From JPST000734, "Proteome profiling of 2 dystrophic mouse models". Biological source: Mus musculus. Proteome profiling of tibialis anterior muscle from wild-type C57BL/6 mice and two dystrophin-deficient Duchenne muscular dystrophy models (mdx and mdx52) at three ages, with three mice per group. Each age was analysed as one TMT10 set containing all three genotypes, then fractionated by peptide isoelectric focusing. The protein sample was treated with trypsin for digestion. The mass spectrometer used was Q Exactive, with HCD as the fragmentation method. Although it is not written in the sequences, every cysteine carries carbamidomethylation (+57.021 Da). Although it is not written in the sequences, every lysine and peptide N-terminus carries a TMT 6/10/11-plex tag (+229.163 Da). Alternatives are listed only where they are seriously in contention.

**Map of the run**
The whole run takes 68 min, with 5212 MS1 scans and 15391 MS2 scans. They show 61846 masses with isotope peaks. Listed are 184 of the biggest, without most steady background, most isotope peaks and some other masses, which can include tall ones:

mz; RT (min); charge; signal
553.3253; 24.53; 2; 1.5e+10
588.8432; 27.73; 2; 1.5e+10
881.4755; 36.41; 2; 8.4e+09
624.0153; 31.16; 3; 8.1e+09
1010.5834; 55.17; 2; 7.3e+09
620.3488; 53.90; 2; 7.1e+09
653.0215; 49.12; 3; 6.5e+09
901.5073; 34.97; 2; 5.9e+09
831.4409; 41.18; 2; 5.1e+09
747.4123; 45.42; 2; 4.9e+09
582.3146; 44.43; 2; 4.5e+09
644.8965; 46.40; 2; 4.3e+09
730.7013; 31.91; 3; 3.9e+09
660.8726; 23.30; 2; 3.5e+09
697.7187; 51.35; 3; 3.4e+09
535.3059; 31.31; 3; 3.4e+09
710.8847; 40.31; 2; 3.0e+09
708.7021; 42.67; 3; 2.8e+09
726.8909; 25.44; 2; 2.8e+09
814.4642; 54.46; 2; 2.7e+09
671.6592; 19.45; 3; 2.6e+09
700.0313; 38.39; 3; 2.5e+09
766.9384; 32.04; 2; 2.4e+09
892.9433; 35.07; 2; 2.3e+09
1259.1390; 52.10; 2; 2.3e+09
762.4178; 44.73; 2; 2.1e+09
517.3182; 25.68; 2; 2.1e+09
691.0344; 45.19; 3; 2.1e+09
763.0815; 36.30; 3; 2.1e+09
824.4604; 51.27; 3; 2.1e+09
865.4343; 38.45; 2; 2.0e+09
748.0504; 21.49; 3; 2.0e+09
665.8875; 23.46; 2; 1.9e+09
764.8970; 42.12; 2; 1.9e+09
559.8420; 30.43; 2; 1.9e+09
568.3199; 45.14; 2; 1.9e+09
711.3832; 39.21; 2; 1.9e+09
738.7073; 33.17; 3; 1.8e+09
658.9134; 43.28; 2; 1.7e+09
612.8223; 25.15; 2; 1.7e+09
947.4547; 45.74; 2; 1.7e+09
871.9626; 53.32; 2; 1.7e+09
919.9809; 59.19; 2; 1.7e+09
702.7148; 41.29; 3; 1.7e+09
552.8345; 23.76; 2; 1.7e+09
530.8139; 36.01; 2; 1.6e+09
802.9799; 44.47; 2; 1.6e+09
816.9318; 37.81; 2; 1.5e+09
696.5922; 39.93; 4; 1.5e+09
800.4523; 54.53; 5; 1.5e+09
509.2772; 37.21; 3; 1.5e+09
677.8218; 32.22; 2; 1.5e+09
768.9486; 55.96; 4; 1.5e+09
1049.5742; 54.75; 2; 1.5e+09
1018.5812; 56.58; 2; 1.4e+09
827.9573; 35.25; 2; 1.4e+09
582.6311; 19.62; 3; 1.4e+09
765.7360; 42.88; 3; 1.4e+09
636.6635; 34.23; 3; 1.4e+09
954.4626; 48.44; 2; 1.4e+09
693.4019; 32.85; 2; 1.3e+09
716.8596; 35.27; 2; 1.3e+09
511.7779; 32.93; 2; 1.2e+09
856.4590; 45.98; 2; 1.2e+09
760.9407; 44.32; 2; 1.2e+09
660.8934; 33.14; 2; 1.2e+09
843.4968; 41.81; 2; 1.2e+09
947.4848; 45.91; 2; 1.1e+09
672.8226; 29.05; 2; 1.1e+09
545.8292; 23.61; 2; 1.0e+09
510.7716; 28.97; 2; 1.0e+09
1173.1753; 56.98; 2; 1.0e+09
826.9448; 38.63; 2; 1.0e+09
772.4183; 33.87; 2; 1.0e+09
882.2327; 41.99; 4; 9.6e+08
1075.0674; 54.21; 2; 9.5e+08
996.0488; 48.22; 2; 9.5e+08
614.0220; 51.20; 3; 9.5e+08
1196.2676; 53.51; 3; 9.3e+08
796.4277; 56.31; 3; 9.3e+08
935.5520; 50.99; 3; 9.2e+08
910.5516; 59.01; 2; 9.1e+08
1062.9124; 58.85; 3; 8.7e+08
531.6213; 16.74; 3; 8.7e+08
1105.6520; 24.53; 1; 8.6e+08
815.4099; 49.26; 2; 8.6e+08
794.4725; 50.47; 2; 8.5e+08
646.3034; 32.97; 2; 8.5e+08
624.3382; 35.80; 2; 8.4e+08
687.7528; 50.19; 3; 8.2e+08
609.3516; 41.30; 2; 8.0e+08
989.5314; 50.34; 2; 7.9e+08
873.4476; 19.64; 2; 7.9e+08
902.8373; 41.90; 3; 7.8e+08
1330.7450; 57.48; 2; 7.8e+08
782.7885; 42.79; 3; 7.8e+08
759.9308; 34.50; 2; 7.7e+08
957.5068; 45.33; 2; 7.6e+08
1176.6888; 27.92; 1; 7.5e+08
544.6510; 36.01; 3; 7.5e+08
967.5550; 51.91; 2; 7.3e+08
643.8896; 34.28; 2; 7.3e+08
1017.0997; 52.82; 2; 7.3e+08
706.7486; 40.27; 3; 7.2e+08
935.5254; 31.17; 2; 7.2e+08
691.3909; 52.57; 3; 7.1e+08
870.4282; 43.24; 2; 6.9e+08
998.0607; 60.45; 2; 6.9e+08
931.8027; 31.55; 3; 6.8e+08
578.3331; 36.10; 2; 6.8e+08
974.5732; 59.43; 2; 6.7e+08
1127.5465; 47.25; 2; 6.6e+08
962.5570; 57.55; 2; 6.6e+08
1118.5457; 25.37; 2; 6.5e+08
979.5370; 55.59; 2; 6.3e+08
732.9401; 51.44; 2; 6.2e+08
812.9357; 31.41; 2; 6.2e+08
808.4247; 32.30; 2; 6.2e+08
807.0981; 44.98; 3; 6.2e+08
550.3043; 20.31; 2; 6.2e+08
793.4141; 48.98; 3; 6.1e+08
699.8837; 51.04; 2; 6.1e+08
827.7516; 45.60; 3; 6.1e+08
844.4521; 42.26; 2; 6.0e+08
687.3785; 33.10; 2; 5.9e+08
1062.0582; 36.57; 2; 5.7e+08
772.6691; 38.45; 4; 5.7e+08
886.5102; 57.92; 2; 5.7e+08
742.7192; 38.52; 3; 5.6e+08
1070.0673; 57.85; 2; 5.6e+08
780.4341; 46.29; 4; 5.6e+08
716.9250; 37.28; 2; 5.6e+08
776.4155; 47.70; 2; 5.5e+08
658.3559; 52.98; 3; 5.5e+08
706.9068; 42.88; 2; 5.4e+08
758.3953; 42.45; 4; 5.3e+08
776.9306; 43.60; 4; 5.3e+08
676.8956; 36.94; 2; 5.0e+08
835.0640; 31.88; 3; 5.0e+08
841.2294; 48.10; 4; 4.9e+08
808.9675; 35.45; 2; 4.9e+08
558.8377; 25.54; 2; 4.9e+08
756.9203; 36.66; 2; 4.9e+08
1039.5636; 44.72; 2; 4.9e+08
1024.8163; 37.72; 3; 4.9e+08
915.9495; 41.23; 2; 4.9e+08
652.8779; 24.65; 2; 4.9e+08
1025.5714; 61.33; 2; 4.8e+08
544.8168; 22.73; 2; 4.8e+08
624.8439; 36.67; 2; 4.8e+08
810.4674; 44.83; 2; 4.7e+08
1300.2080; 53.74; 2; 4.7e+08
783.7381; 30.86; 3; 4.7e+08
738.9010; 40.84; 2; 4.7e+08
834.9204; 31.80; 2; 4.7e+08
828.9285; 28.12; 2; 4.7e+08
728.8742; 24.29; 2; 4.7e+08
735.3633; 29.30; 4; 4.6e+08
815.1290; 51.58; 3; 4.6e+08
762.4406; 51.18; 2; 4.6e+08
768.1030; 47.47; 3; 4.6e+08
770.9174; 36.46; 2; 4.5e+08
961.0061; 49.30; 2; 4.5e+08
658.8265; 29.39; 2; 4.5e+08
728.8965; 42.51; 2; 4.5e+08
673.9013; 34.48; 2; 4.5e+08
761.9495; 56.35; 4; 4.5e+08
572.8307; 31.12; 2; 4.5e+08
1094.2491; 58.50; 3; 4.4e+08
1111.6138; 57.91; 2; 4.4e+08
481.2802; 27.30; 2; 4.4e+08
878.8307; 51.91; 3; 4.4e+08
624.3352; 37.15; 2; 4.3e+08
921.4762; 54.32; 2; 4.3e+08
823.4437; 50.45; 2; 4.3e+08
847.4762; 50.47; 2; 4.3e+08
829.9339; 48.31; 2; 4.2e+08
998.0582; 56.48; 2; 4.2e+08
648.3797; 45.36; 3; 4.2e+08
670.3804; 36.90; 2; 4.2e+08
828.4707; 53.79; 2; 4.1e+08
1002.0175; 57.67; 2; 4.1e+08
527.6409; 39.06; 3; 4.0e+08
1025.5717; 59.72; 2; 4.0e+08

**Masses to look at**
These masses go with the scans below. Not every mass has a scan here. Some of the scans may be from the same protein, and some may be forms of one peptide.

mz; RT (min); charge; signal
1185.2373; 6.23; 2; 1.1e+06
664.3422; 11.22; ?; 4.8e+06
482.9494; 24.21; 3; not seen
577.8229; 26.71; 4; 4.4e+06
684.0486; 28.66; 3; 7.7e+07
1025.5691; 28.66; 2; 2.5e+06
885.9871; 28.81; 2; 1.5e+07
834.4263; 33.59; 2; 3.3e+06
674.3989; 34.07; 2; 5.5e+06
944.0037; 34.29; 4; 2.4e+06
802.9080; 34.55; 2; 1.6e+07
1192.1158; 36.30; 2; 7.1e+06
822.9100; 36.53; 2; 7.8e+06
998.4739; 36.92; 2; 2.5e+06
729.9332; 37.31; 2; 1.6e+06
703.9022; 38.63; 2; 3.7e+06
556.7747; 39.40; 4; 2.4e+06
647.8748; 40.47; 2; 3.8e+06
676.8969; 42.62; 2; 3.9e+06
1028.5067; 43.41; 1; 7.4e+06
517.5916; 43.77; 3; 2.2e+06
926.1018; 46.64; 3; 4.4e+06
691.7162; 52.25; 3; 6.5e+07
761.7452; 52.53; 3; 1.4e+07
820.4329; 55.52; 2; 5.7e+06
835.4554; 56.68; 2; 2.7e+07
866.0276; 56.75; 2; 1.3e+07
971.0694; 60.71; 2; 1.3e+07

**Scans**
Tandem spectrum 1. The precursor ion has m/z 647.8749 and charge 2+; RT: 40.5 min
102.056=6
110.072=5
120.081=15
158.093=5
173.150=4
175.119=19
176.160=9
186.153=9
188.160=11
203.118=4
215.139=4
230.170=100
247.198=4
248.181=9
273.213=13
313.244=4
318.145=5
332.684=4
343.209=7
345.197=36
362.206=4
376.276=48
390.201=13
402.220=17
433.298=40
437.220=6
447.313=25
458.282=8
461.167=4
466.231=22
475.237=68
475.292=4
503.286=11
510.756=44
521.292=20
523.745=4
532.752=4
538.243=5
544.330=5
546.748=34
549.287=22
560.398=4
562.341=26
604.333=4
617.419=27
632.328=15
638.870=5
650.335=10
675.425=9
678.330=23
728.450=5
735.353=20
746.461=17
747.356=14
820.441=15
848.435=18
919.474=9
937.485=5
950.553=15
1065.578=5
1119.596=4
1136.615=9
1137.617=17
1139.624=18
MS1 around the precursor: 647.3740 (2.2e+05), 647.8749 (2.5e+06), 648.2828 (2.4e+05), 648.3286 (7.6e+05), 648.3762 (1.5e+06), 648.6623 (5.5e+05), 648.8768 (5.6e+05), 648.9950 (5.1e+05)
Peak assignments: 230.170 intact tag; 376.276 y(1); 345.197 b(1); 617.419 y(4); 447.313 y(2); 678.330 b(4); 549.287 b(3); 521.292 a(3); 735.353 b(5); 848.435 b(6); 746.461 y(5); 402.220 b(2); 120.081 imm(F); 820.441 a(6); 950.553 y(7); 650.335 a(4); 919.474 b(7); 102.056 imm(E); 638.870 p-H2O 2+; 728.450 y(5)-H2O; 560.398 y(3)
Interpretation: DGFEGLAK, 0.99
Protein: ATP-dependent 6-phosphofructokinase, muscle type (Pfkm, P47857) (or a close relative)

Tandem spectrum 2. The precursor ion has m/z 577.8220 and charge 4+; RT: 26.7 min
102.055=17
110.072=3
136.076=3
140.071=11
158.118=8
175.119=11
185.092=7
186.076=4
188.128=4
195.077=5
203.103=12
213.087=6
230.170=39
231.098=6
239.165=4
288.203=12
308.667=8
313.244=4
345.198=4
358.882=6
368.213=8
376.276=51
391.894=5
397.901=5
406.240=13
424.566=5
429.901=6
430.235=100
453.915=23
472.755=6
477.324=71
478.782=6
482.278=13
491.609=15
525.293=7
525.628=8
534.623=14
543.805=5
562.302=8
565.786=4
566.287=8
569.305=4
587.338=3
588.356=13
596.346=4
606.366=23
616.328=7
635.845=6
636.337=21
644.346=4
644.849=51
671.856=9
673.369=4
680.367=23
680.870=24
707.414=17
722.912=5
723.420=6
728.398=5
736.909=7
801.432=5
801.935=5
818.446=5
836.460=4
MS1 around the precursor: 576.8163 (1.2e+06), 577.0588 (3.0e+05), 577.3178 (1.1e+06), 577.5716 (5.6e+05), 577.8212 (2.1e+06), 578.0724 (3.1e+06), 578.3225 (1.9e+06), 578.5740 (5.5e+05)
Peak assignments: 430.235 b(7) 3+; 477.324 y(2); 644.849 b(7) 2+; 376.276 y(1); 230.170 intact tag; 680.870 b(8) 2+ iso1; 453.915 b(8) 3+; 606.366 y(3); 680.367 b(8) 2+; 636.337 b(7)-NH3 2+; 707.414 y(4); 102.055 imm(E); 491.609 b(9) 3+; 534.623 b(10) 3+; 588.356 y(3)-H2O; 203.103 ET-CO internal; 671.856 b(8)-NH3 2+; 368.213 b(5) 3+; 308.667 b(3) 2+; 736.909 b(9) 2+; 616.328 b(3); 478.782 b(4)-NH3 2+; 231.098 ET internal; 635.845 b(7)-H2O 2+; 213.087 ET-H2O internal; 801.935 b(10) 2+ iso1; 391.894 b(6) 3+; 728.398 b(9)-NH3 2+; 801.432 b(10) 2+; 818.446 y(5)-H2O; 345.198 b(1); 673.369 DKEA internal; 239.165 y(2) 2+; 836.460 y(5); 587.338 b(6) 2+
Interpretation: DRDKEADALETETK, 0.99
Protein: Pleckstrin homology-like domain family B member 1 (Phldb1, Q6PDH0)

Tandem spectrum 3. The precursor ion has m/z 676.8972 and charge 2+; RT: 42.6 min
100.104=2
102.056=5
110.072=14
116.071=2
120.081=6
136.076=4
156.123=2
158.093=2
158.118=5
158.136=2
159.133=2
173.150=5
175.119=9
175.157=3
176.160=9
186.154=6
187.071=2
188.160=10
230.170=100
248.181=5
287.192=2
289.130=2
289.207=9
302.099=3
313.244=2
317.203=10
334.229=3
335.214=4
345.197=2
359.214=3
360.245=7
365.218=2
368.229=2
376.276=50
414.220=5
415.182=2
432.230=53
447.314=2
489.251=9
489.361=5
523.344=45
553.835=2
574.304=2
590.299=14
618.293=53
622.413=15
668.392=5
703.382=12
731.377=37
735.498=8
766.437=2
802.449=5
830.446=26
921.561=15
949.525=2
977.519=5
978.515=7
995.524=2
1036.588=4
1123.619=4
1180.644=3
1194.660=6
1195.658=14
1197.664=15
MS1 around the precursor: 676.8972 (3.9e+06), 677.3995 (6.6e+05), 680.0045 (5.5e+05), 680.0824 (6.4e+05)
Peak assignments: 230.170 intact tag; 432.230 b(2); 618.293 b(4); 376.276 y(1); 523.344 y(2); 731.377 b(5); 830.446 b(6); 921.561 y(6); 622.413 y(3); 590.299 a(4); 703.382 a(5); 317.203 b(1); 489.251 b(3); 289.207 a(1); 735.498 y(4); 120.081 imm(F); 977.519 b(7); 414.220 b(2)-H2O; 802.449 a(6); 102.056 imm(E); 1036.588 y(7); 302.099 DGE internal; 415.182 DGEL internal; 949.525 a(7); 187.071 GE internal
Interpretation: SDGELVFK, 0.99
Protein: Sarcalumenin (Srl, Q7TQ48)

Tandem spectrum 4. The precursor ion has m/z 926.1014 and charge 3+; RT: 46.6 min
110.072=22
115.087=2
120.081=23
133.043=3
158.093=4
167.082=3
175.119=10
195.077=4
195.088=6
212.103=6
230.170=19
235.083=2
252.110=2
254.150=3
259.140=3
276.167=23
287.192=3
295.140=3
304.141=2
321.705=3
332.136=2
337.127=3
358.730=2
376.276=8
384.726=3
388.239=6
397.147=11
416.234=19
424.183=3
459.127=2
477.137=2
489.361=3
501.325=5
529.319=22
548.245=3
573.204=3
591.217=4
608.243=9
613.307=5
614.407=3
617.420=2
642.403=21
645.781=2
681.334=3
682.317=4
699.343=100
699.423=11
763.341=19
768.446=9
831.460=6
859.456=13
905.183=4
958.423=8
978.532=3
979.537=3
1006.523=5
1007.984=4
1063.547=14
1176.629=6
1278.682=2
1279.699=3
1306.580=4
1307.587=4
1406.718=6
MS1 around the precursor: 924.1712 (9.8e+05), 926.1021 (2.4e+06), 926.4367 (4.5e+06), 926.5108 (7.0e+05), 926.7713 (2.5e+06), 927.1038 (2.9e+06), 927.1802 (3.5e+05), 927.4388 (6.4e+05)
Peak assignments: 699.343 y(7)-CH4SO; 276.167 y(2); 120.081 imm(F); 529.319 b(3); 110.072 imm(H); 642.403 b(4); 763.341 y(7); 416.234 b(2); 230.170 intact tag; 1063.547 b(8); 859.456 b(6); 397.147 HGSD internal; 699.423 b(5); 175.119 y(1); 608.243 PNHGSD internal; 958.423 y(10)-CH4SO; 388.239 a(2); 831.460 a(6); 195.088 HG internal; 212.103 PN internal; 1176.629 b(9); 1406.718 b(11); 1006.523 b(7); 501.325 a(3); 158.093 y(1)-NH3; 1307.587 y(13)-CH4SO iso1; 1306.580 y(13)-CH4SO; 614.407 a(4); 979.537 a(7) iso1; 287.192 b(1); 978.532 a(7); 259.140 y(2)-NH3; 133.043 imm(C(cam)); 252.110 NH internal
Interpretation: GELLGCFGLTEPNHGSDPGGM[Oxidation]ETR, 0.98
Protein: Glutaryl-CoA dehydrogenase, mitochondrial (Gcdh, Q60759)

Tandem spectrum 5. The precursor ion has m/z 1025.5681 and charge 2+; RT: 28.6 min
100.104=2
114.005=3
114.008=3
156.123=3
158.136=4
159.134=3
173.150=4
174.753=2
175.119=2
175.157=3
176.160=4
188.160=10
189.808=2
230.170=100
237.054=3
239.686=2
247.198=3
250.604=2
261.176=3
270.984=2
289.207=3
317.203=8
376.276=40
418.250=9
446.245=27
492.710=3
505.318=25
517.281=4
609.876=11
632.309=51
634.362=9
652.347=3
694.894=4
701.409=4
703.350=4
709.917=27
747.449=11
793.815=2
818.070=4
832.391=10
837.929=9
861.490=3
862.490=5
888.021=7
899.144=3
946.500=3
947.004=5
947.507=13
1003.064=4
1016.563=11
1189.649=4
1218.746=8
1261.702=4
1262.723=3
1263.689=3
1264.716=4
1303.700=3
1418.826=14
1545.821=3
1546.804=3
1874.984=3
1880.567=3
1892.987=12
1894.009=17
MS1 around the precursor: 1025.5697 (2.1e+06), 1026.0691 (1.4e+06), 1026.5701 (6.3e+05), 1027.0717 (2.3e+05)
Peak assignments: 230.170 intact tag; 632.309 b(4); 376.276 y(1); 446.245 b(2); 709.917 y(8) 2+; 505.318 y(2); 1418.826 y(8); 1016.563 p-H2O 2+; 609.876 y(6) 2+; 747.449 y(4); 832.391 b(6); 634.362 y(3); 418.250 a(2); 837.929 b(11) 2+; 317.203 b(1); 1218.746 y(6); 701.409 y(8)-NH3 2+; 1189.649 b(7); 517.281 b(3); 703.350 b(5); 861.490 y(5); 1545.821 b(10); 1303.700 b(8); 289.207 a(1); 652.347 b(8) 2+
Interpretation: SEADAEKNLEEK, 0.99
Protein: Nucleolin (Ncl, P09405)

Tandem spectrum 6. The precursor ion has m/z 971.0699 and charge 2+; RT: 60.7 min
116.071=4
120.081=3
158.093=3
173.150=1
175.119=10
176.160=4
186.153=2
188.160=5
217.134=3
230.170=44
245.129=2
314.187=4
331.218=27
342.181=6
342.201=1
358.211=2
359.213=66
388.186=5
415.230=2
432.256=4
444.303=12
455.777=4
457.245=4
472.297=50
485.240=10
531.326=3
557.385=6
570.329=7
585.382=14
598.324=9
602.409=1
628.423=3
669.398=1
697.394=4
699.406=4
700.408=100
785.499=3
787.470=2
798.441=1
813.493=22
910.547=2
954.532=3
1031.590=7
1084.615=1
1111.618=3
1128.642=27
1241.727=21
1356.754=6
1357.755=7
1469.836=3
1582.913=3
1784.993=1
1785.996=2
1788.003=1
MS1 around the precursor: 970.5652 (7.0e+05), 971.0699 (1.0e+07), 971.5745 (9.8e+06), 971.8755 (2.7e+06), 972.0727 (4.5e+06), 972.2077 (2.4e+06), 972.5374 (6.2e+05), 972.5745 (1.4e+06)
Peak assignments: 700.408 b(4); 359.213 b(1); 472.297 b(2); 230.170 intact tag; 1128.642 y(10); 331.218 a(1); 813.493 b(5); 1241.727 y(11); 585.382 b(3); 444.303 a(2); 485.240 PPFE[Methyl] internal; 175.119 y(1); 598.324 PPFE[Methyl]I internal; 1031.590 y(9); 1357.755 y(12) iso1; 1356.754 y(12); 557.385 a(3); 342.181 PPF internal; 388.186 PFE[Methyl] internal; 432.256 y(4); 697.394 PPFE[Methyl]IV internal; 1469.836 y(13); 1582.913 y(14); 1111.618 y(10)-NH3; 217.134 PF-CO internal; 531.326 y(5); 158.093 y(1)-NH3; 120.081 imm(F); 785.499 a(5); 245.129 PF internal; 787.470 y(7); 415.230 y(4)-NH3; 910.547 b(6); 342.201 LID internal
Interpretation: ELIDLPPFE[Methyl]IVTGVR, 0.85
Protein: C->U-editing enzyme APOBEC-2 (Apobec2, Q9WV35)

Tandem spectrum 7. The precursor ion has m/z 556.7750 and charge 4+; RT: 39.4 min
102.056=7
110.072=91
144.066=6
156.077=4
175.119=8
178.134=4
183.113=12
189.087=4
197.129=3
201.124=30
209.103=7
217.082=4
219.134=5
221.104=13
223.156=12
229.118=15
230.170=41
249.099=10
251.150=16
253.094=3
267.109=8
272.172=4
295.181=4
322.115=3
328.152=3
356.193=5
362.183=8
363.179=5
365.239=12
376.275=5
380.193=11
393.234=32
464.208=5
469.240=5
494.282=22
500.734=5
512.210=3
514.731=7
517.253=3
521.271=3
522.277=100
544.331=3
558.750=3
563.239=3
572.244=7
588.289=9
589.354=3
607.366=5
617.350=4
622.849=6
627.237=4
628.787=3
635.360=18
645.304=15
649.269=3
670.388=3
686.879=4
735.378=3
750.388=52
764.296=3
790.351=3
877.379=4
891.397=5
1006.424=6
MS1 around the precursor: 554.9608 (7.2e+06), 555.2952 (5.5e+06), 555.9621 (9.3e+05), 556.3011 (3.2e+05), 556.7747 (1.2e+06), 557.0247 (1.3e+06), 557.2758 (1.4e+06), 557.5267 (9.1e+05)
Peak assignments: 522.277 b(2); 110.072 imm(H); 750.388 b(4); 230.170 intact tag; 393.234 b(1); 201.124 y(2)-H2O; 494.282 a(2); 635.360 b(3); 251.150 HL internal; 229.118 ID internal; 223.156 HL-CO internal; 365.239 a(1); 380.193 HLE internal; 249.099 EH-H2O internal; 362.183 HLE-H2O internal; 267.109 EH internal; 102.056 imm(E); 209.103 HA internal; 356.193 y(3); 607.366 a(3); 219.134 y(2); 189.087 TS internal; 617.350 b(3)-H2O; 217.082 DT internal; 517.253 HLEH internal; 253.094 DH internal; 735.378 y(6)
Interpretation: YEIDLDTSDHAHLEHIS, 0.85
Protein: ATP-dependent 6-phosphofructokinase, muscle type (Pfkm, P47857)

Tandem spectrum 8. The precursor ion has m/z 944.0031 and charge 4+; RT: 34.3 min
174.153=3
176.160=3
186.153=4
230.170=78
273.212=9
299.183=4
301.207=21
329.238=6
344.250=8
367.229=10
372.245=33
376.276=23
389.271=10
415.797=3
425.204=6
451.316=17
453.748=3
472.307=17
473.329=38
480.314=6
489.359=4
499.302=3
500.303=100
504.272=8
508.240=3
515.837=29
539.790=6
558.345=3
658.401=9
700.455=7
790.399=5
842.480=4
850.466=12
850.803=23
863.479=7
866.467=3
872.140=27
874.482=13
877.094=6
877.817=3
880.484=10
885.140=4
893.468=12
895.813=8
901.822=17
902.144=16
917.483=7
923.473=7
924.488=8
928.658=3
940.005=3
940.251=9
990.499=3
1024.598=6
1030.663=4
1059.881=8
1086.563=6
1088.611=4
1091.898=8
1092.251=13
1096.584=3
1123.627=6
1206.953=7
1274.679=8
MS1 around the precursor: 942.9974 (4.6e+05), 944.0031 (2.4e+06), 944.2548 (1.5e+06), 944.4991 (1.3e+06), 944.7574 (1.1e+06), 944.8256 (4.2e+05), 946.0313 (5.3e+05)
Peak assignments: 500.303 b(3); 230.170 intact tag; 473.329 y(2); 372.245 b(2); 515.837 y(5) 2+; 376.276 y(1); 301.207 b(1); 451.316 y(4) 2+; 472.307 a(3); 273.212 a(1); 658.401 y(8) 2+; 1274.679 y(17) 2+; 1091.898 y(24) 3+; 344.250 a(2); 1123.627 y(14) 2+; 425.204 PPTE internal; 1030.663 y(5); 558.345 EAK internal; 415.797 y(3) 2+; 1096.584 b(9)
Interpretation: AAQPPTETAESSQAEEEKDAVDEAKPK, 0.99
Protein: Neuromodulin (Gap43, P06837)

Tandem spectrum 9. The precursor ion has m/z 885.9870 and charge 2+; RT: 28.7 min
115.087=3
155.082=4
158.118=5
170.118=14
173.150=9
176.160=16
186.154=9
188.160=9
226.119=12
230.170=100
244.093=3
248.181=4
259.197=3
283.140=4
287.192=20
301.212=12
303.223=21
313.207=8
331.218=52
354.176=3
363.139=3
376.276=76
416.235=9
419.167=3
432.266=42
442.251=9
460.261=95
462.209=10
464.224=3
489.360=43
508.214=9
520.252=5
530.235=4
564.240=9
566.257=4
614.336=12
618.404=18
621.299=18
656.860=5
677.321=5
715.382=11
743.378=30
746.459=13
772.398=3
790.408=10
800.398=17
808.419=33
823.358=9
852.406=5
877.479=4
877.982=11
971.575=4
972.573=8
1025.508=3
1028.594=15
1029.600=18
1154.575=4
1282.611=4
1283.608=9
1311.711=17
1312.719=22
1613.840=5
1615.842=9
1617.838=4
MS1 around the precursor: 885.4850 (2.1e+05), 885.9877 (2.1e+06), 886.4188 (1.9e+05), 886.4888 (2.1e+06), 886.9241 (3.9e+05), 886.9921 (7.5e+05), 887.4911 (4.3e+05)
Peak assignments: 230.170 intact tag; 460.261 b(2); 376.276 y(1); 331.218 b(1); 489.360 y(2); 432.266 a(2); 743.378 b(5); 1312.719 y(10) iso1; 303.223 a(1); 618.404 y(3); 1029.600 y(7) iso1; 800.398 b(6); 1311.711 y(10); 1028.594 y(7); 746.459 y(4); 226.119 PQ internal; 614.336 b(4); 715.382 a(5); 442.251 b(2)-H2O; 283.140 GPQ internal; 877.479 p-NH3 2+; 155.082 PG internal; 1282.611 b(10); 566.257 PGEGPQ internal; 971.575 y(6); 244.093 GEG internal; 1025.508 b(8); 354.176 PQQ internal
Interpretation: TEPGEGPQQEIK, 0.99
Protein: Striated muscle-specific serine/threonine-protein kinase (Speg, Q62407)

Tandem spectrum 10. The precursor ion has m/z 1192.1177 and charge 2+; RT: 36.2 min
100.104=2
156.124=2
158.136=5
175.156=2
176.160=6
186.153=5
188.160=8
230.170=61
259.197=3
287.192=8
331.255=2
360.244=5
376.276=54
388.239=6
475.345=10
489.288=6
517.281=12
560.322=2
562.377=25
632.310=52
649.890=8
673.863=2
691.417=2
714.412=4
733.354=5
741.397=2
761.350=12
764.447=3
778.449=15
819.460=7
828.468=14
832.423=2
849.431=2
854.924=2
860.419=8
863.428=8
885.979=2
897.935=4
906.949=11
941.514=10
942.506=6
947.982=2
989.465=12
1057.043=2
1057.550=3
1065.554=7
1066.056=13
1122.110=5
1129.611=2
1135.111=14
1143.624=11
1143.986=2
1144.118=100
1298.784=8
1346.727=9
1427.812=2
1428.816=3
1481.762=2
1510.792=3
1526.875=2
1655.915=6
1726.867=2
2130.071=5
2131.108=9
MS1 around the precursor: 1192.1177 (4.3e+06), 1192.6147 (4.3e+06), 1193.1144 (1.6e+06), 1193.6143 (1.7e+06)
Peak assignments: none
Interpretation: not identified

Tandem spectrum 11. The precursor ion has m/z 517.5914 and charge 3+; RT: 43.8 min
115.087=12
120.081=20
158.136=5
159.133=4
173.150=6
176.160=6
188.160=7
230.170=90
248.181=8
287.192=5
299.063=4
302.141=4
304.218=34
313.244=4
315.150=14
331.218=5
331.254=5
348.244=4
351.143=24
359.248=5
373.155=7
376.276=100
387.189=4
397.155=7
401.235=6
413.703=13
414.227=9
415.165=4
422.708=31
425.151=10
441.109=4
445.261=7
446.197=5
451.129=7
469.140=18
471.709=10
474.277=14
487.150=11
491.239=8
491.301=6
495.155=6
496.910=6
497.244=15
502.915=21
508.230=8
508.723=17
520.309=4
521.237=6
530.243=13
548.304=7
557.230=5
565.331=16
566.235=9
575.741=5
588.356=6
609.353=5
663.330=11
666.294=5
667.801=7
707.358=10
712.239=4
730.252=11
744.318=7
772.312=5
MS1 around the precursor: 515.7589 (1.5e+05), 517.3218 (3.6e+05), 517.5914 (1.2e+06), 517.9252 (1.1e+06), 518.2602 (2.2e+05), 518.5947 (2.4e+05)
Peak assignments: none
Interpretation: no reliable match

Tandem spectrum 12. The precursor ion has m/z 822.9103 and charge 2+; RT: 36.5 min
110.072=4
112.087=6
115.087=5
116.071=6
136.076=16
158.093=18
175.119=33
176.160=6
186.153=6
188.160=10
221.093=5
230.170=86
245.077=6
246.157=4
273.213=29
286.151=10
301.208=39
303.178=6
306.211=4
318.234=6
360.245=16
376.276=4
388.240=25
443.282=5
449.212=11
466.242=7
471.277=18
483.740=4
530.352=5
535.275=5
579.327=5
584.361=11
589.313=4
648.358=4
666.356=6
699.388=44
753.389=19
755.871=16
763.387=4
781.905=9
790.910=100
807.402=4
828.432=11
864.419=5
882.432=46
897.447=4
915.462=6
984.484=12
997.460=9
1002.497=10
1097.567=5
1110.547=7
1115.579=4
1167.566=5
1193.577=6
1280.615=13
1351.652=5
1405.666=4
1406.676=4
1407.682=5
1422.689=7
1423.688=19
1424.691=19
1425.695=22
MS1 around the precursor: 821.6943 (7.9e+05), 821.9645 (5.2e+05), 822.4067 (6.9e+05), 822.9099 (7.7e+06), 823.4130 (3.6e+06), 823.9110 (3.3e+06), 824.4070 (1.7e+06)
Peak assignments: 790.910 p-CH4SO 2+; 230.170 intact tag; 882.432 y(8); 699.388 b(5)-CH4SO; 301.208 b(1); 175.119 y(1); 273.213 a(1); 388.240 b(2); 753.389 y(7); 158.093 y(1)-NH3; 471.277 b(3)-CH4SO; 360.245 a(2); 136.076 imm(Y); 1280.615 y(12)-CH4SO; 584.361 b(4)-CH4SO; 828.432 b(6)-CH4SO; 449.212 y(4)-NH3; 286.151 y(3)-NH3; 1002.497 b(8)-CH4SO; 997.460 y(9); 1110.547 y(10); 466.242 y(4); 112.087 imm(R-NH3); 666.356 y(6); 915.462 b(7)-CH4SO; 1193.577 y(11)-CH4SO; 303.178 y(3); 864.419 y(8)-H2O; 579.327 y(5); 535.275 b(3); 1115.579 b(9)-CH4SO; 648.358 b(4); 763.387 b(5); 246.157 y(2)
Interpretation: ASM[Oxidation]LDESSLYGAR, 0.99
Protein: Isoform 2 of Leucine-rich repeat flightless-interacting protein 1 (Lrrfip1, Q3UZ39-2) (or a close relative)

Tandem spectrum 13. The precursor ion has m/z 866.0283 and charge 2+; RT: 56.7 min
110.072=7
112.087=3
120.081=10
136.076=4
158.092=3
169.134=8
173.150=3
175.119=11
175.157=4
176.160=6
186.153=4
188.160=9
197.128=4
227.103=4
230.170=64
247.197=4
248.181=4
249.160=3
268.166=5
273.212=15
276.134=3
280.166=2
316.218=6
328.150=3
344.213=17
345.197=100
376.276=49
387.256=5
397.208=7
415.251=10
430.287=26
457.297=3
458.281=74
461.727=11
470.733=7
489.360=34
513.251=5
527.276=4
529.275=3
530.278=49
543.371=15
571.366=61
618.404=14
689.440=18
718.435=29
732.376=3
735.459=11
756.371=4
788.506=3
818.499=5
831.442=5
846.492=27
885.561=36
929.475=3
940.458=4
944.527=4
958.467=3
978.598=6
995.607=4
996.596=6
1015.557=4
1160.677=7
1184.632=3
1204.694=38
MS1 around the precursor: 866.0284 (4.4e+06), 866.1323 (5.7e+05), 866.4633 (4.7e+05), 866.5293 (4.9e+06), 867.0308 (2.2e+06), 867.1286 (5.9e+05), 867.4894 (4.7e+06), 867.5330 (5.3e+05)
Peak assignments: 345.197 b(1); 458.281 b(2); 230.170 intact tag; 571.366 b(3); 376.276 y(1); 885.561 y(6); 489.360 y(2); 718.435 b(4); 846.492 b(5); 430.287 a(2); 689.440 y(4); 543.371 a(3); 618.404 y(3); 120.081 imm(F); 169.134 PV-CO internal; 397.208 PVAE internal; 996.596 y(7)-NH3; 818.499 a(5); 268.166 PVA internal; 197.128 PV internal; 995.607 y(7)-H2O; 788.506 y(5); 276.134 FQ internal
Interpretation: DLLFQPVAELK, 0.99
Protein: ATP-dependent 6-phosphofructokinase, platelet type (Pfkp, Q9WUA3)

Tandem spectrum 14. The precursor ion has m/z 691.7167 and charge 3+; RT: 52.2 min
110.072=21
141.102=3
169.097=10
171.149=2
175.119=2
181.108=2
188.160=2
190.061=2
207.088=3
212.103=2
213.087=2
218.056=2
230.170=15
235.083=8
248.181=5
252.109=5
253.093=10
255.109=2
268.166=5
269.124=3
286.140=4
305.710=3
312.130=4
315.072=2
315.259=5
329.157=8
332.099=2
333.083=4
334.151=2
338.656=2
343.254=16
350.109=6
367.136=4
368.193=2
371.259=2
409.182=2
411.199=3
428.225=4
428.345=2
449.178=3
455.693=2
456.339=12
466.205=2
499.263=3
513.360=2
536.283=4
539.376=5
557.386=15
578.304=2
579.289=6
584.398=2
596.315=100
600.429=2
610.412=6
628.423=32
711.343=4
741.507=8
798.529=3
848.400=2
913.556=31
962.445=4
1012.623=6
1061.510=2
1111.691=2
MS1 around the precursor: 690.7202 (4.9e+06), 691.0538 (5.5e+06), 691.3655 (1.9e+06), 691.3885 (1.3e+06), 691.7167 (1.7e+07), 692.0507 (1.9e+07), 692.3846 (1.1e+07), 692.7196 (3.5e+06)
Peak assignments: 596.315 y(6); 628.423 b(4); 913.556 b(7); 110.072 imm(H); 343.254 b(1); 557.386 b(3); 230.170 intact tag; 456.339 b(2); 169.097 PA internal; 253.093 HD internal; 741.507 b(5); 329.157 y(3); 579.289 y(6)-NH3; 1012.623 b(8); 610.412 b(4)-H2O; 268.166 PAV internal; 539.376 b(3)-H2O; 315.259 a(1); 252.109 NH internal; 428.225 y(4); 286.140 IGD internal; 711.343 y(7); 962.445 y(9); 312.130 y(3)-NH3; 367.136 NHD internal; 499.263 y(5); 411.199 y(4)-NH3; 798.529 b(6); 141.102 PA-CO internal; 255.109 y(2)-NH3; 848.400 y(8); 213.087 DP internal; 1111.691 b(9); 428.345 a(2); 600.429 a(4); 578.304 y(6)-H2O; 175.119 y(1); 1061.510 y(10); 466.205 VNHD internal
Interpretation: LITAIGDVVNHDPAVGD[Dehydrated]R, 0.90
Protein: Glycogen phosphorylase, muscle form (Pygm, Q9WUB3)

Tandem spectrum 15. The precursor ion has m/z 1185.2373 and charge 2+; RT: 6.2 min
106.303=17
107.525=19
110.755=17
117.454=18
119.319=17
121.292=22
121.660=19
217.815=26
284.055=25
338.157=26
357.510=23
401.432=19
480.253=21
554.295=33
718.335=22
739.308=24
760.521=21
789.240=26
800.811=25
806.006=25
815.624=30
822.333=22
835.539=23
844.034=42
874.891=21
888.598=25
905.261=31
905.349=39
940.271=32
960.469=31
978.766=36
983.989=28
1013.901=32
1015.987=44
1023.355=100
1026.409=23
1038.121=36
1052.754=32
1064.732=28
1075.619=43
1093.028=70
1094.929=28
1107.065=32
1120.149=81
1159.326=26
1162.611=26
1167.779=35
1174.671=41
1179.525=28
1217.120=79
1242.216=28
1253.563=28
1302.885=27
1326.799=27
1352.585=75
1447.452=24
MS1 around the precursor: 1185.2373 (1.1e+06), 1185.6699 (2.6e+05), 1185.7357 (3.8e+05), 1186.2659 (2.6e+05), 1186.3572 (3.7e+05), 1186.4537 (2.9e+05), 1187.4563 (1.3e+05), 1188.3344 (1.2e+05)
Peak assignments: none
Interpretation: no peptide assigned

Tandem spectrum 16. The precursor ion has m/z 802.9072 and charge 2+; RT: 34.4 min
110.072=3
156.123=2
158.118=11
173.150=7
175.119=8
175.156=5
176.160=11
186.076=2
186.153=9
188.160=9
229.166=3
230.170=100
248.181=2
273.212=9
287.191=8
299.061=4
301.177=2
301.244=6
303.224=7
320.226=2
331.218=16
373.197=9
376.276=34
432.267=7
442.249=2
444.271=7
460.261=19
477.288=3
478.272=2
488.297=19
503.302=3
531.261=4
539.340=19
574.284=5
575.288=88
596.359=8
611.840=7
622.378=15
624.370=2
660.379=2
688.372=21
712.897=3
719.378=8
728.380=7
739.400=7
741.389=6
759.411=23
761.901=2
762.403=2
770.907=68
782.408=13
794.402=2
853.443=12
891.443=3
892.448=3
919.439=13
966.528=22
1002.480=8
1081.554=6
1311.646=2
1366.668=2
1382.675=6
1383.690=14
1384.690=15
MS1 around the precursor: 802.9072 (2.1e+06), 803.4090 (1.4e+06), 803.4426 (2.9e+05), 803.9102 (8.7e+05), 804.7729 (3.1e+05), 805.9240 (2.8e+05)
Peak assignments: 230.170 intact tag; 575.288 b(3); 770.907 p-CH4SO 2+; 376.276 y(1); 759.411 b(5); 966.528 y(6)-CH4SO; 688.372 b(4); 460.261 b(2); 539.340 y(2); 331.218 b(1); 622.378 y(3)-CH4SO; 782.408 y(4)-CH4SO; 919.439 b(6); 853.443 y(5)-CH4SO; 1002.480 b(7)-CH4SO; 303.224 a(1); 432.267 a(2); 1081.554 y(7)-CH4SO; 892.448 a(6) iso1; 891.443 a(6); 794.402 p-NH3 2+; 660.379 a(4); 442.249 b(2)-H2O
Interpretation: TEDLACM[Oxidation]YK, 0.99
Protein: Cullin-3 (Cul3, Q9JLV5)

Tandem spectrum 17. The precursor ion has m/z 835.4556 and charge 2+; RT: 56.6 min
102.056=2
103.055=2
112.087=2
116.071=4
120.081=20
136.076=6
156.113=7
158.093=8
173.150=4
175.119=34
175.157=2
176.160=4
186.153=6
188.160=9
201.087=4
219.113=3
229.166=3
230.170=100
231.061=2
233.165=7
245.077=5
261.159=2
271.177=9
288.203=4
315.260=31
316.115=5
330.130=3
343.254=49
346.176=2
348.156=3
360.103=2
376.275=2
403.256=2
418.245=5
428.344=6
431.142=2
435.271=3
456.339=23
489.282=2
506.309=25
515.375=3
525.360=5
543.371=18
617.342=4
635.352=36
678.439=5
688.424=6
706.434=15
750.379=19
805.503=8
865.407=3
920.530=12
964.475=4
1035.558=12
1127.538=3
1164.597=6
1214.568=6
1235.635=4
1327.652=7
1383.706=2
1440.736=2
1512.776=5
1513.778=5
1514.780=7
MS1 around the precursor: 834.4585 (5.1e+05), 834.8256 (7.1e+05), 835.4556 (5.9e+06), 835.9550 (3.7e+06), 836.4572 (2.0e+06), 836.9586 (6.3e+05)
Peak assignments: 230.170 intact tag; 343.254 b(1); 635.352 y(5); 175.119 y(1); 315.260 a(1); 506.309 y(4); 456.339 b(2); 120.081 imm(F); 750.379 y(6); 543.371 b(3); 706.434 b(4); 920.530 b(6); 1035.558 b(7); 271.177 y(2)-NH3; 158.093 y(1)-NH3; 805.503 b(5); 233.165 FI-CO internal; 1327.652 y(11); 136.076 imm(Y); 428.344 a(2); 1164.597 b(8); 1214.568 y(10); 688.424 b(4)-H2O; 245.077 DE internal; 418.245 y(3)-NH3; 525.360 b(3)-H2O; 316.115 DEA internal; 678.439 a(4); 288.203 y(2); 201.087 EA internal; 617.342 y(5)-H2O; 1235.635 b(9); 964.475 y(8); 515.375 a(3); 865.407 y(7); 330.130 VDD internal; 1127.538 y(9); 219.113 AF internal; 348.156 EAF internal; 435.271 y(3); 360.103 DDE internal; 112.087 imm(R-NH3); 261.159 FI internal; 231.061 DD internal; 431.142 DDEA internal; 102.056 imm(E); 489.282 y(4)-NH3
Interpretation: LLSYVDDEAFIR, 0.99
Protein: Glycogen phosphorylase, muscle form (Pygm, Q9WUB3)

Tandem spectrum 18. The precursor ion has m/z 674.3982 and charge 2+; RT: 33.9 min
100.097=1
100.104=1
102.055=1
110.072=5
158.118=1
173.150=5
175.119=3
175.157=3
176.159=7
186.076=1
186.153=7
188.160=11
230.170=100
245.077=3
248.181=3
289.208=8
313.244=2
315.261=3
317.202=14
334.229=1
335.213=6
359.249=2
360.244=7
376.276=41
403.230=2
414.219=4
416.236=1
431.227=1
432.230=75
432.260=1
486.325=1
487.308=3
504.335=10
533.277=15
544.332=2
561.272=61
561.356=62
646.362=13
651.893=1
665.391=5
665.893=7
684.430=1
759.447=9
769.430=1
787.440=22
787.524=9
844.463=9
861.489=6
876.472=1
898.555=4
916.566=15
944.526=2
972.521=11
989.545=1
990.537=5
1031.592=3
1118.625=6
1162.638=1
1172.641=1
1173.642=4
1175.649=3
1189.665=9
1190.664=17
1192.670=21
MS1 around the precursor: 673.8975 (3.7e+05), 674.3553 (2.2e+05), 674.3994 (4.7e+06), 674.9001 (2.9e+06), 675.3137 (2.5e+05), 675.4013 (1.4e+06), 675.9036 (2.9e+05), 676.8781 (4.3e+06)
Peak assignments: 230.170 intact tag; 432.230 b(2); 561.356 y(3); 561.272 b(3); 376.276 y(1); 787.440 b(5); 533.277 a(3); 916.566 y(6); 317.202 b(1); 972.521 b(7); 504.335 y(2); 844.463 b(6); 759.447 a(5); 787.524 y(5); 289.208 a(1); 665.893 p-H2O 2+ iso1; 665.391 p-H2O 2+; 414.219 b(2)-H2O; 898.555 y(6)-H2O; 1031.592 y(7); 245.077 DE internal; 487.308 y(2)-NH3; 944.526 a(7); 544.332 y(3)-NH3; 359.249 y(1)-NH3; 769.430 b(5)-H2O; 102.055 imm(E); 486.325 y(2)-H2O
Interpretation: SDELLGQK, 0.75

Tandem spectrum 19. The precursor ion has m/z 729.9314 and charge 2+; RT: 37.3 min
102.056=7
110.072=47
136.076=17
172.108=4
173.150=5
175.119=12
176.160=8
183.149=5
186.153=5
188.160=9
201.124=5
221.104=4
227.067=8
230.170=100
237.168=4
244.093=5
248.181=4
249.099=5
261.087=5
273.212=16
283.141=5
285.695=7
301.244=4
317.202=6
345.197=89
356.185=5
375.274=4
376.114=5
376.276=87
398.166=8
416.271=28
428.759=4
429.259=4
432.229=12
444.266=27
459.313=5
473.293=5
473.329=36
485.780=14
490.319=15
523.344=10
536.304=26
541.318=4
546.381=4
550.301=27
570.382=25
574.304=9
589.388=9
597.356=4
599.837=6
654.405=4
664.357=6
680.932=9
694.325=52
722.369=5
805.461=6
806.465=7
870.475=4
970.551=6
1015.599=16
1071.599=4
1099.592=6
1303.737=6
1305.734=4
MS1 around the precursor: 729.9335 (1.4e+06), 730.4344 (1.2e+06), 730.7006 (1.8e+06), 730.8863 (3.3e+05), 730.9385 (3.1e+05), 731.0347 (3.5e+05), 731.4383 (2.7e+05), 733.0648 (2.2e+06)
Peak assignments: 230.170 intact tag; 345.197 b(1); 376.276 y(1); 416.271 a(2); 444.266 b(2); 1015.599 y(7); 490.319 y(2); 589.388 y(3); 102.056 imm(E); 317.202 a(1); 805.461 y(5); 473.293 y(2)-NH3; 870.475 b(6); 541.318 b(3); 654.405 b(4)
Interpretation: DVPISEVNK, 0.99
Protein: Phosphatidylinositol N-acetylglucosaminyltransferase subunit P (Pigp, Q9JHG1)

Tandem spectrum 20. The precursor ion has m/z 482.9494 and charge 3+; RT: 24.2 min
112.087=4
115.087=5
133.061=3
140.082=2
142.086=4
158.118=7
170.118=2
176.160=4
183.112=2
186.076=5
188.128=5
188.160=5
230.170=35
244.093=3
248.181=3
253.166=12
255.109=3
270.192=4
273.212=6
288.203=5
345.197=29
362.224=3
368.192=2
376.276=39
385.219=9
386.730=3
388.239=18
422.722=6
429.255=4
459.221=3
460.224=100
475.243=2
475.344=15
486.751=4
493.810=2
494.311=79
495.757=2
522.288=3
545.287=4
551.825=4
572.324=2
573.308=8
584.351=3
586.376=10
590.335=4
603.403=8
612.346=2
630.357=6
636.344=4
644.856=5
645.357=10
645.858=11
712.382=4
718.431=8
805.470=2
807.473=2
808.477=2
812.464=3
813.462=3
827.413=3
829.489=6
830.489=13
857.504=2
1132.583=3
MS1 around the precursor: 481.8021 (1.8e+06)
Peak assignments: 460.224 b(2); 494.311 y(6) 2+; 376.276 y(1); 230.170 intact tag; 345.197 b(1); 475.344 y(2); 586.376 y(3)-NH3; 385.219 DIR internal; 603.403 y(3); 718.431 y(4); 573.308 b(3); 422.722 b(5) 2+; 551.825 y(7) 2+; 112.087 imm(R-NH3); 712.382 b(4)-NH3; 270.192 IR internal; 429.255 y(5)-NH3 2+; 486.751 b(6) 2+; 244.093 DQ internal; 827.413 b(5)-NH3; 857.504 y(5)-NH3
Interpretation: DDIRDQVK, 0.99
Protein: Thrombospondin-3 (Thbs3, Q05895)

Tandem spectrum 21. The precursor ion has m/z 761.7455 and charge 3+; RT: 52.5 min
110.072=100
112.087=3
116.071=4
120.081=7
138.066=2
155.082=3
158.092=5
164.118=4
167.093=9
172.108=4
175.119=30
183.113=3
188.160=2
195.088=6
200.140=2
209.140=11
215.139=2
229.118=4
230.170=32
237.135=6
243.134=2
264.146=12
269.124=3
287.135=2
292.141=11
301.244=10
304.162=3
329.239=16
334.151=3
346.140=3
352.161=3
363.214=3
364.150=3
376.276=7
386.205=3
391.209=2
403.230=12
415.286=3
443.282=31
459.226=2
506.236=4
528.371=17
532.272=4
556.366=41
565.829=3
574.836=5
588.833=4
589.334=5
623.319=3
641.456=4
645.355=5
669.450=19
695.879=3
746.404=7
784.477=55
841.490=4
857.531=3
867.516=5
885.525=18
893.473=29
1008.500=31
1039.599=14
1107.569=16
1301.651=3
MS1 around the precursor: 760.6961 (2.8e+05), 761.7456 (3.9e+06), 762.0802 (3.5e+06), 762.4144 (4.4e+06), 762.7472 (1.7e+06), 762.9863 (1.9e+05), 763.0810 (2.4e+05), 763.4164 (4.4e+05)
Peak assignments: 110.072 imm(H); 784.477 b(5); 556.366 b(3); 230.170 intact tag; 1008.500 y(8); 443.282 b(2); 175.119 y(1); 893.473 y(7); 669.450 b(4); 885.525 b(6); 528.371 a(3); 329.239 b(1); 1107.569 y(9); 1039.599 b(8); 403.230 y(3); 209.140 HV-CO internal; 292.141 PGH internal; 301.244 a(1); 167.093 GH-CO internal; 746.404 y(6); 120.081 imm(F); 195.088 GH internal; 237.135 HV internal; 158.092 y(1)-NH3; 589.334 b(9) 2+ iso1; 645.355 y(5); 867.516 b(6)-H2O; 506.236 PGHVD internal; 229.118 ID internal; 588.833 b(9) 2+; 532.272 y(4); 641.456 a(4); 1301.651 y(11); 304.162 y(2); 415.286 a(2); 695.879 b(11) 2+; 386.205 y(3)-NH3; 857.531 a(6); 364.150 DFT internal; 352.161 HVD internal; 155.082 PG internal; 112.087 imm(R-NH3); 346.140 DFT-H2O internal; 287.135 y(2)-NH3; 391.209 PGHV internal; 215.139 TL internal; 243.134 LE internal
Interpretation: VNLIDTPGHVDFTLEVER, 0.99
Protein: Ribosome-releasing factor 2, mitochondrial (Gfm2, Q8R2Q4)

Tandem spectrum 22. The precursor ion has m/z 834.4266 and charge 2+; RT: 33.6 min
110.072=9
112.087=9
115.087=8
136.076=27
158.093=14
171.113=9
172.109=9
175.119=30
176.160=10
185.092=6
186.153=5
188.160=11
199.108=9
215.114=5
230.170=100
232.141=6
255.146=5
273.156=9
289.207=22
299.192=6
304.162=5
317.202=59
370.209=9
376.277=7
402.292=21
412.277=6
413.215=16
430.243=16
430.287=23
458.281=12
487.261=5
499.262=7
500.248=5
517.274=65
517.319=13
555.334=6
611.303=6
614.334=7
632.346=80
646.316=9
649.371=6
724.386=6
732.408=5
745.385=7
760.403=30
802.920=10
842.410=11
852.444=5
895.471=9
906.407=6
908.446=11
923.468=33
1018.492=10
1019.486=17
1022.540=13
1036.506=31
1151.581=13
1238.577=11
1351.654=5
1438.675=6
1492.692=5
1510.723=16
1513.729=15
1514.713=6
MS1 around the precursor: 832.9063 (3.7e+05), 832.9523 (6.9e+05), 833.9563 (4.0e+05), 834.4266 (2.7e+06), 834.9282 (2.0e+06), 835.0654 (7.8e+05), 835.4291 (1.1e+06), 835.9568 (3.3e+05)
Peak assignments: 230.170 intact tag; 632.346 b(4); 517.274 y(5); 317.202 b(1); 923.468 b(6); 1036.506 y(9); 175.119 y(1); 760.403 b(5); 136.076 imm(Y); 430.287 b(2); 289.207 a(1); 402.292 a(2); 1019.486 y(9)-NH3; 430.243 y(4); 413.215 y(4)-NH3; 158.093 y(1)-NH3; 517.319 b(3); 1151.581 b(8); 1022.540 b(7); 908.446 y(8); 1238.577 y(11); 1018.492 y(9)-H2O; 112.087 imm(R-NH3); 171.113 PT-CO internal; 895.471 a(6); 199.108 PT internal; 646.316 y(6); 745.385 y(7); 499.262 y(5)-H2O; 614.334 b(4)-H2O; 185.092 SP internal; 412.277 b(2)-H2O; 232.141 y(2); 1351.654 y(12); 732.408 a(5); 500.248 y(5)-NH3; 215.114 y(2)-NH3
Interpretation: SISDQYVESPTGR, 0.99
Protein: Sphingomyelin phosphodiesterase 4 (Smpd4, Q6ZPR5)

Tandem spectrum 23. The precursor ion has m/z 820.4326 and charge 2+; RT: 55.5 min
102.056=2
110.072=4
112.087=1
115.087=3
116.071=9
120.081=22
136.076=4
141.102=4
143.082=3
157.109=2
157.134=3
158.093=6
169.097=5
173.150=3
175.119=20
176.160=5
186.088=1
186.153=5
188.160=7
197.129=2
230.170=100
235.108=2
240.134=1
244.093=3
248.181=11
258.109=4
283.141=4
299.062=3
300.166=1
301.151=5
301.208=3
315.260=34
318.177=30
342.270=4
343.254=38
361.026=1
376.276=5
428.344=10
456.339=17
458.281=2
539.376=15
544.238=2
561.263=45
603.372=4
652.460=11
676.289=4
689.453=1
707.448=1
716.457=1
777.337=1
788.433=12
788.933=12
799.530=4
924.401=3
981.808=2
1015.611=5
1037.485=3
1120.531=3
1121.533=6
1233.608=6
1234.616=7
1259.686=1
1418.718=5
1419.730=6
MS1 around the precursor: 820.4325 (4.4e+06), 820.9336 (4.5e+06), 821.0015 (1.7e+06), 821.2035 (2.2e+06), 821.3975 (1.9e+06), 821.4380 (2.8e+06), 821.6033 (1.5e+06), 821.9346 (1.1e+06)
Peak assignments: 230.170 intact tag; 561.263 y(5); 343.254 b(1); 315.260 a(1); 318.177 y(2); 120.081 imm(F); 175.119 y(1); 456.339 b(2); 539.376 b(3)-CH4SO; 788.933 p-CH4SO 2+ iso1; 788.433 p-CH4SO 2+; 652.460 b(4)-CH4SO; 428.344 a(2); 1234.616 y(11)-CH4SO iso1; 158.093 y(1)-NH3; 1233.608 y(11)-CH4SO; 301.151 y(2)-NH3; 799.530 b(5)-CH4SO; 603.372 b(3); 676.289 y(6); 1120.531 y(10)-CH4SO; 924.401 y(8); 1037.485 y(9); 244.093 GGE internal; 102.056 imm(E); 544.238 y(5)-NH3; 157.109 y(1)-H2O; 300.166 y(2)-H2O; 112.087 imm(R-NH3); 716.457 b(4); 777.337 y(7)
Interpretation: IIM[Oxidation]LFTDGGEE[Methyl]R, 0.90
Protein: Voltage-dependent calcium channel subunit alpha-2/delta-1 (Cacna2d1, O08532)

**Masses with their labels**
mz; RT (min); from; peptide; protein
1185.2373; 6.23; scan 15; no label; -
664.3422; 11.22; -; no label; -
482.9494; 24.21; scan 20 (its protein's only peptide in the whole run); DDIRDQVK; Thbs3 (rests on one peptide)
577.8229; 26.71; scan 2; DRDKEADALETETK; Phldb1
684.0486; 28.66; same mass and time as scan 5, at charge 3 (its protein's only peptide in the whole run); SEADAEKNLEEK; Ncl (rests on one peptide)
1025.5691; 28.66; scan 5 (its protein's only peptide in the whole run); SEADAEKNLEEK; Ncl (rests on one peptide)
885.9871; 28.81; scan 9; TEPGEGPQQEIK; Speg
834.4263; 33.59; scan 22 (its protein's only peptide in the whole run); SISDQYVESPTGR; Smpd4 (rests on one peptide)
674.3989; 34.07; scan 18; SDELLGQK (uncertain); -
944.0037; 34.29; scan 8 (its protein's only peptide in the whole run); AAQPPTETAESSQAEEEKDAVDEAKPK; Gap43 (rests on one peptide)
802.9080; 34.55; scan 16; TEDLACM[Oxidation]YK; Cul3
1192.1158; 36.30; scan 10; no label; -
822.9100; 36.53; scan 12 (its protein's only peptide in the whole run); ASM[Oxidation]LDESSLYGAR; Lrrfip1 (or a close relative) (rests on one peptide)
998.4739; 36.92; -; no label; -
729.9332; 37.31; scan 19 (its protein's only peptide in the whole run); DVPISEVNK; Pigp (rests on one peptide)
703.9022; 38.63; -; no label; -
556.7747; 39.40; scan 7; YEIDLDTSDHAHLEHIS; Pfkm
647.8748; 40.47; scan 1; DGFEGLAK; Pfkm (or a close relative)
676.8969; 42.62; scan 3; SDGELVFK; Srl
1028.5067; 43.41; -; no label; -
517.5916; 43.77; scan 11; no label; -
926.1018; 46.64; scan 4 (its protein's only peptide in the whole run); GELLGCFGLTEPNHGSDPGGM[Oxidation]ETR; Gcdh (rests on one peptide)
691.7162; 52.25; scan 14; LITAIGDVVNHDPAVGD[Dehydrated]R; Pygm
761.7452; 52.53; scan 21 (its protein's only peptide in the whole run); VNLIDTPGHVDFTLEVER; Gfm2 (rests on one peptide)
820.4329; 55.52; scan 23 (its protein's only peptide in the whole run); IIM[Oxidation]LFTDGGEE[Methyl]R; Cacna2d1 (rests on one peptide)
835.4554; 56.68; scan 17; LLSYVDDEAFIR; Pygm
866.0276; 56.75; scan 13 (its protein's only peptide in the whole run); DLLFQPVAELK; Pfkp (rests on one peptide)
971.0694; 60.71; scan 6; ELIDLPPFE[Methyl]IVTGVR; Apobec2

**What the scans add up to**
- Scans 1 and 7: 2 peptides of ATP-dependent 6-phosphofructokinase, muscle type (Pfkm, P47857). These scans cover residues 438-445 and 755-771 of its 780 residues. 1 of the peptides could also come from a close relative.
- Scans 14 and 17: 2 peptides of Glycogen phosphorylase, muscle form (Pygm, Q9WUB3). These scans cover residues 522-533 and 623-640 of its 842 residues.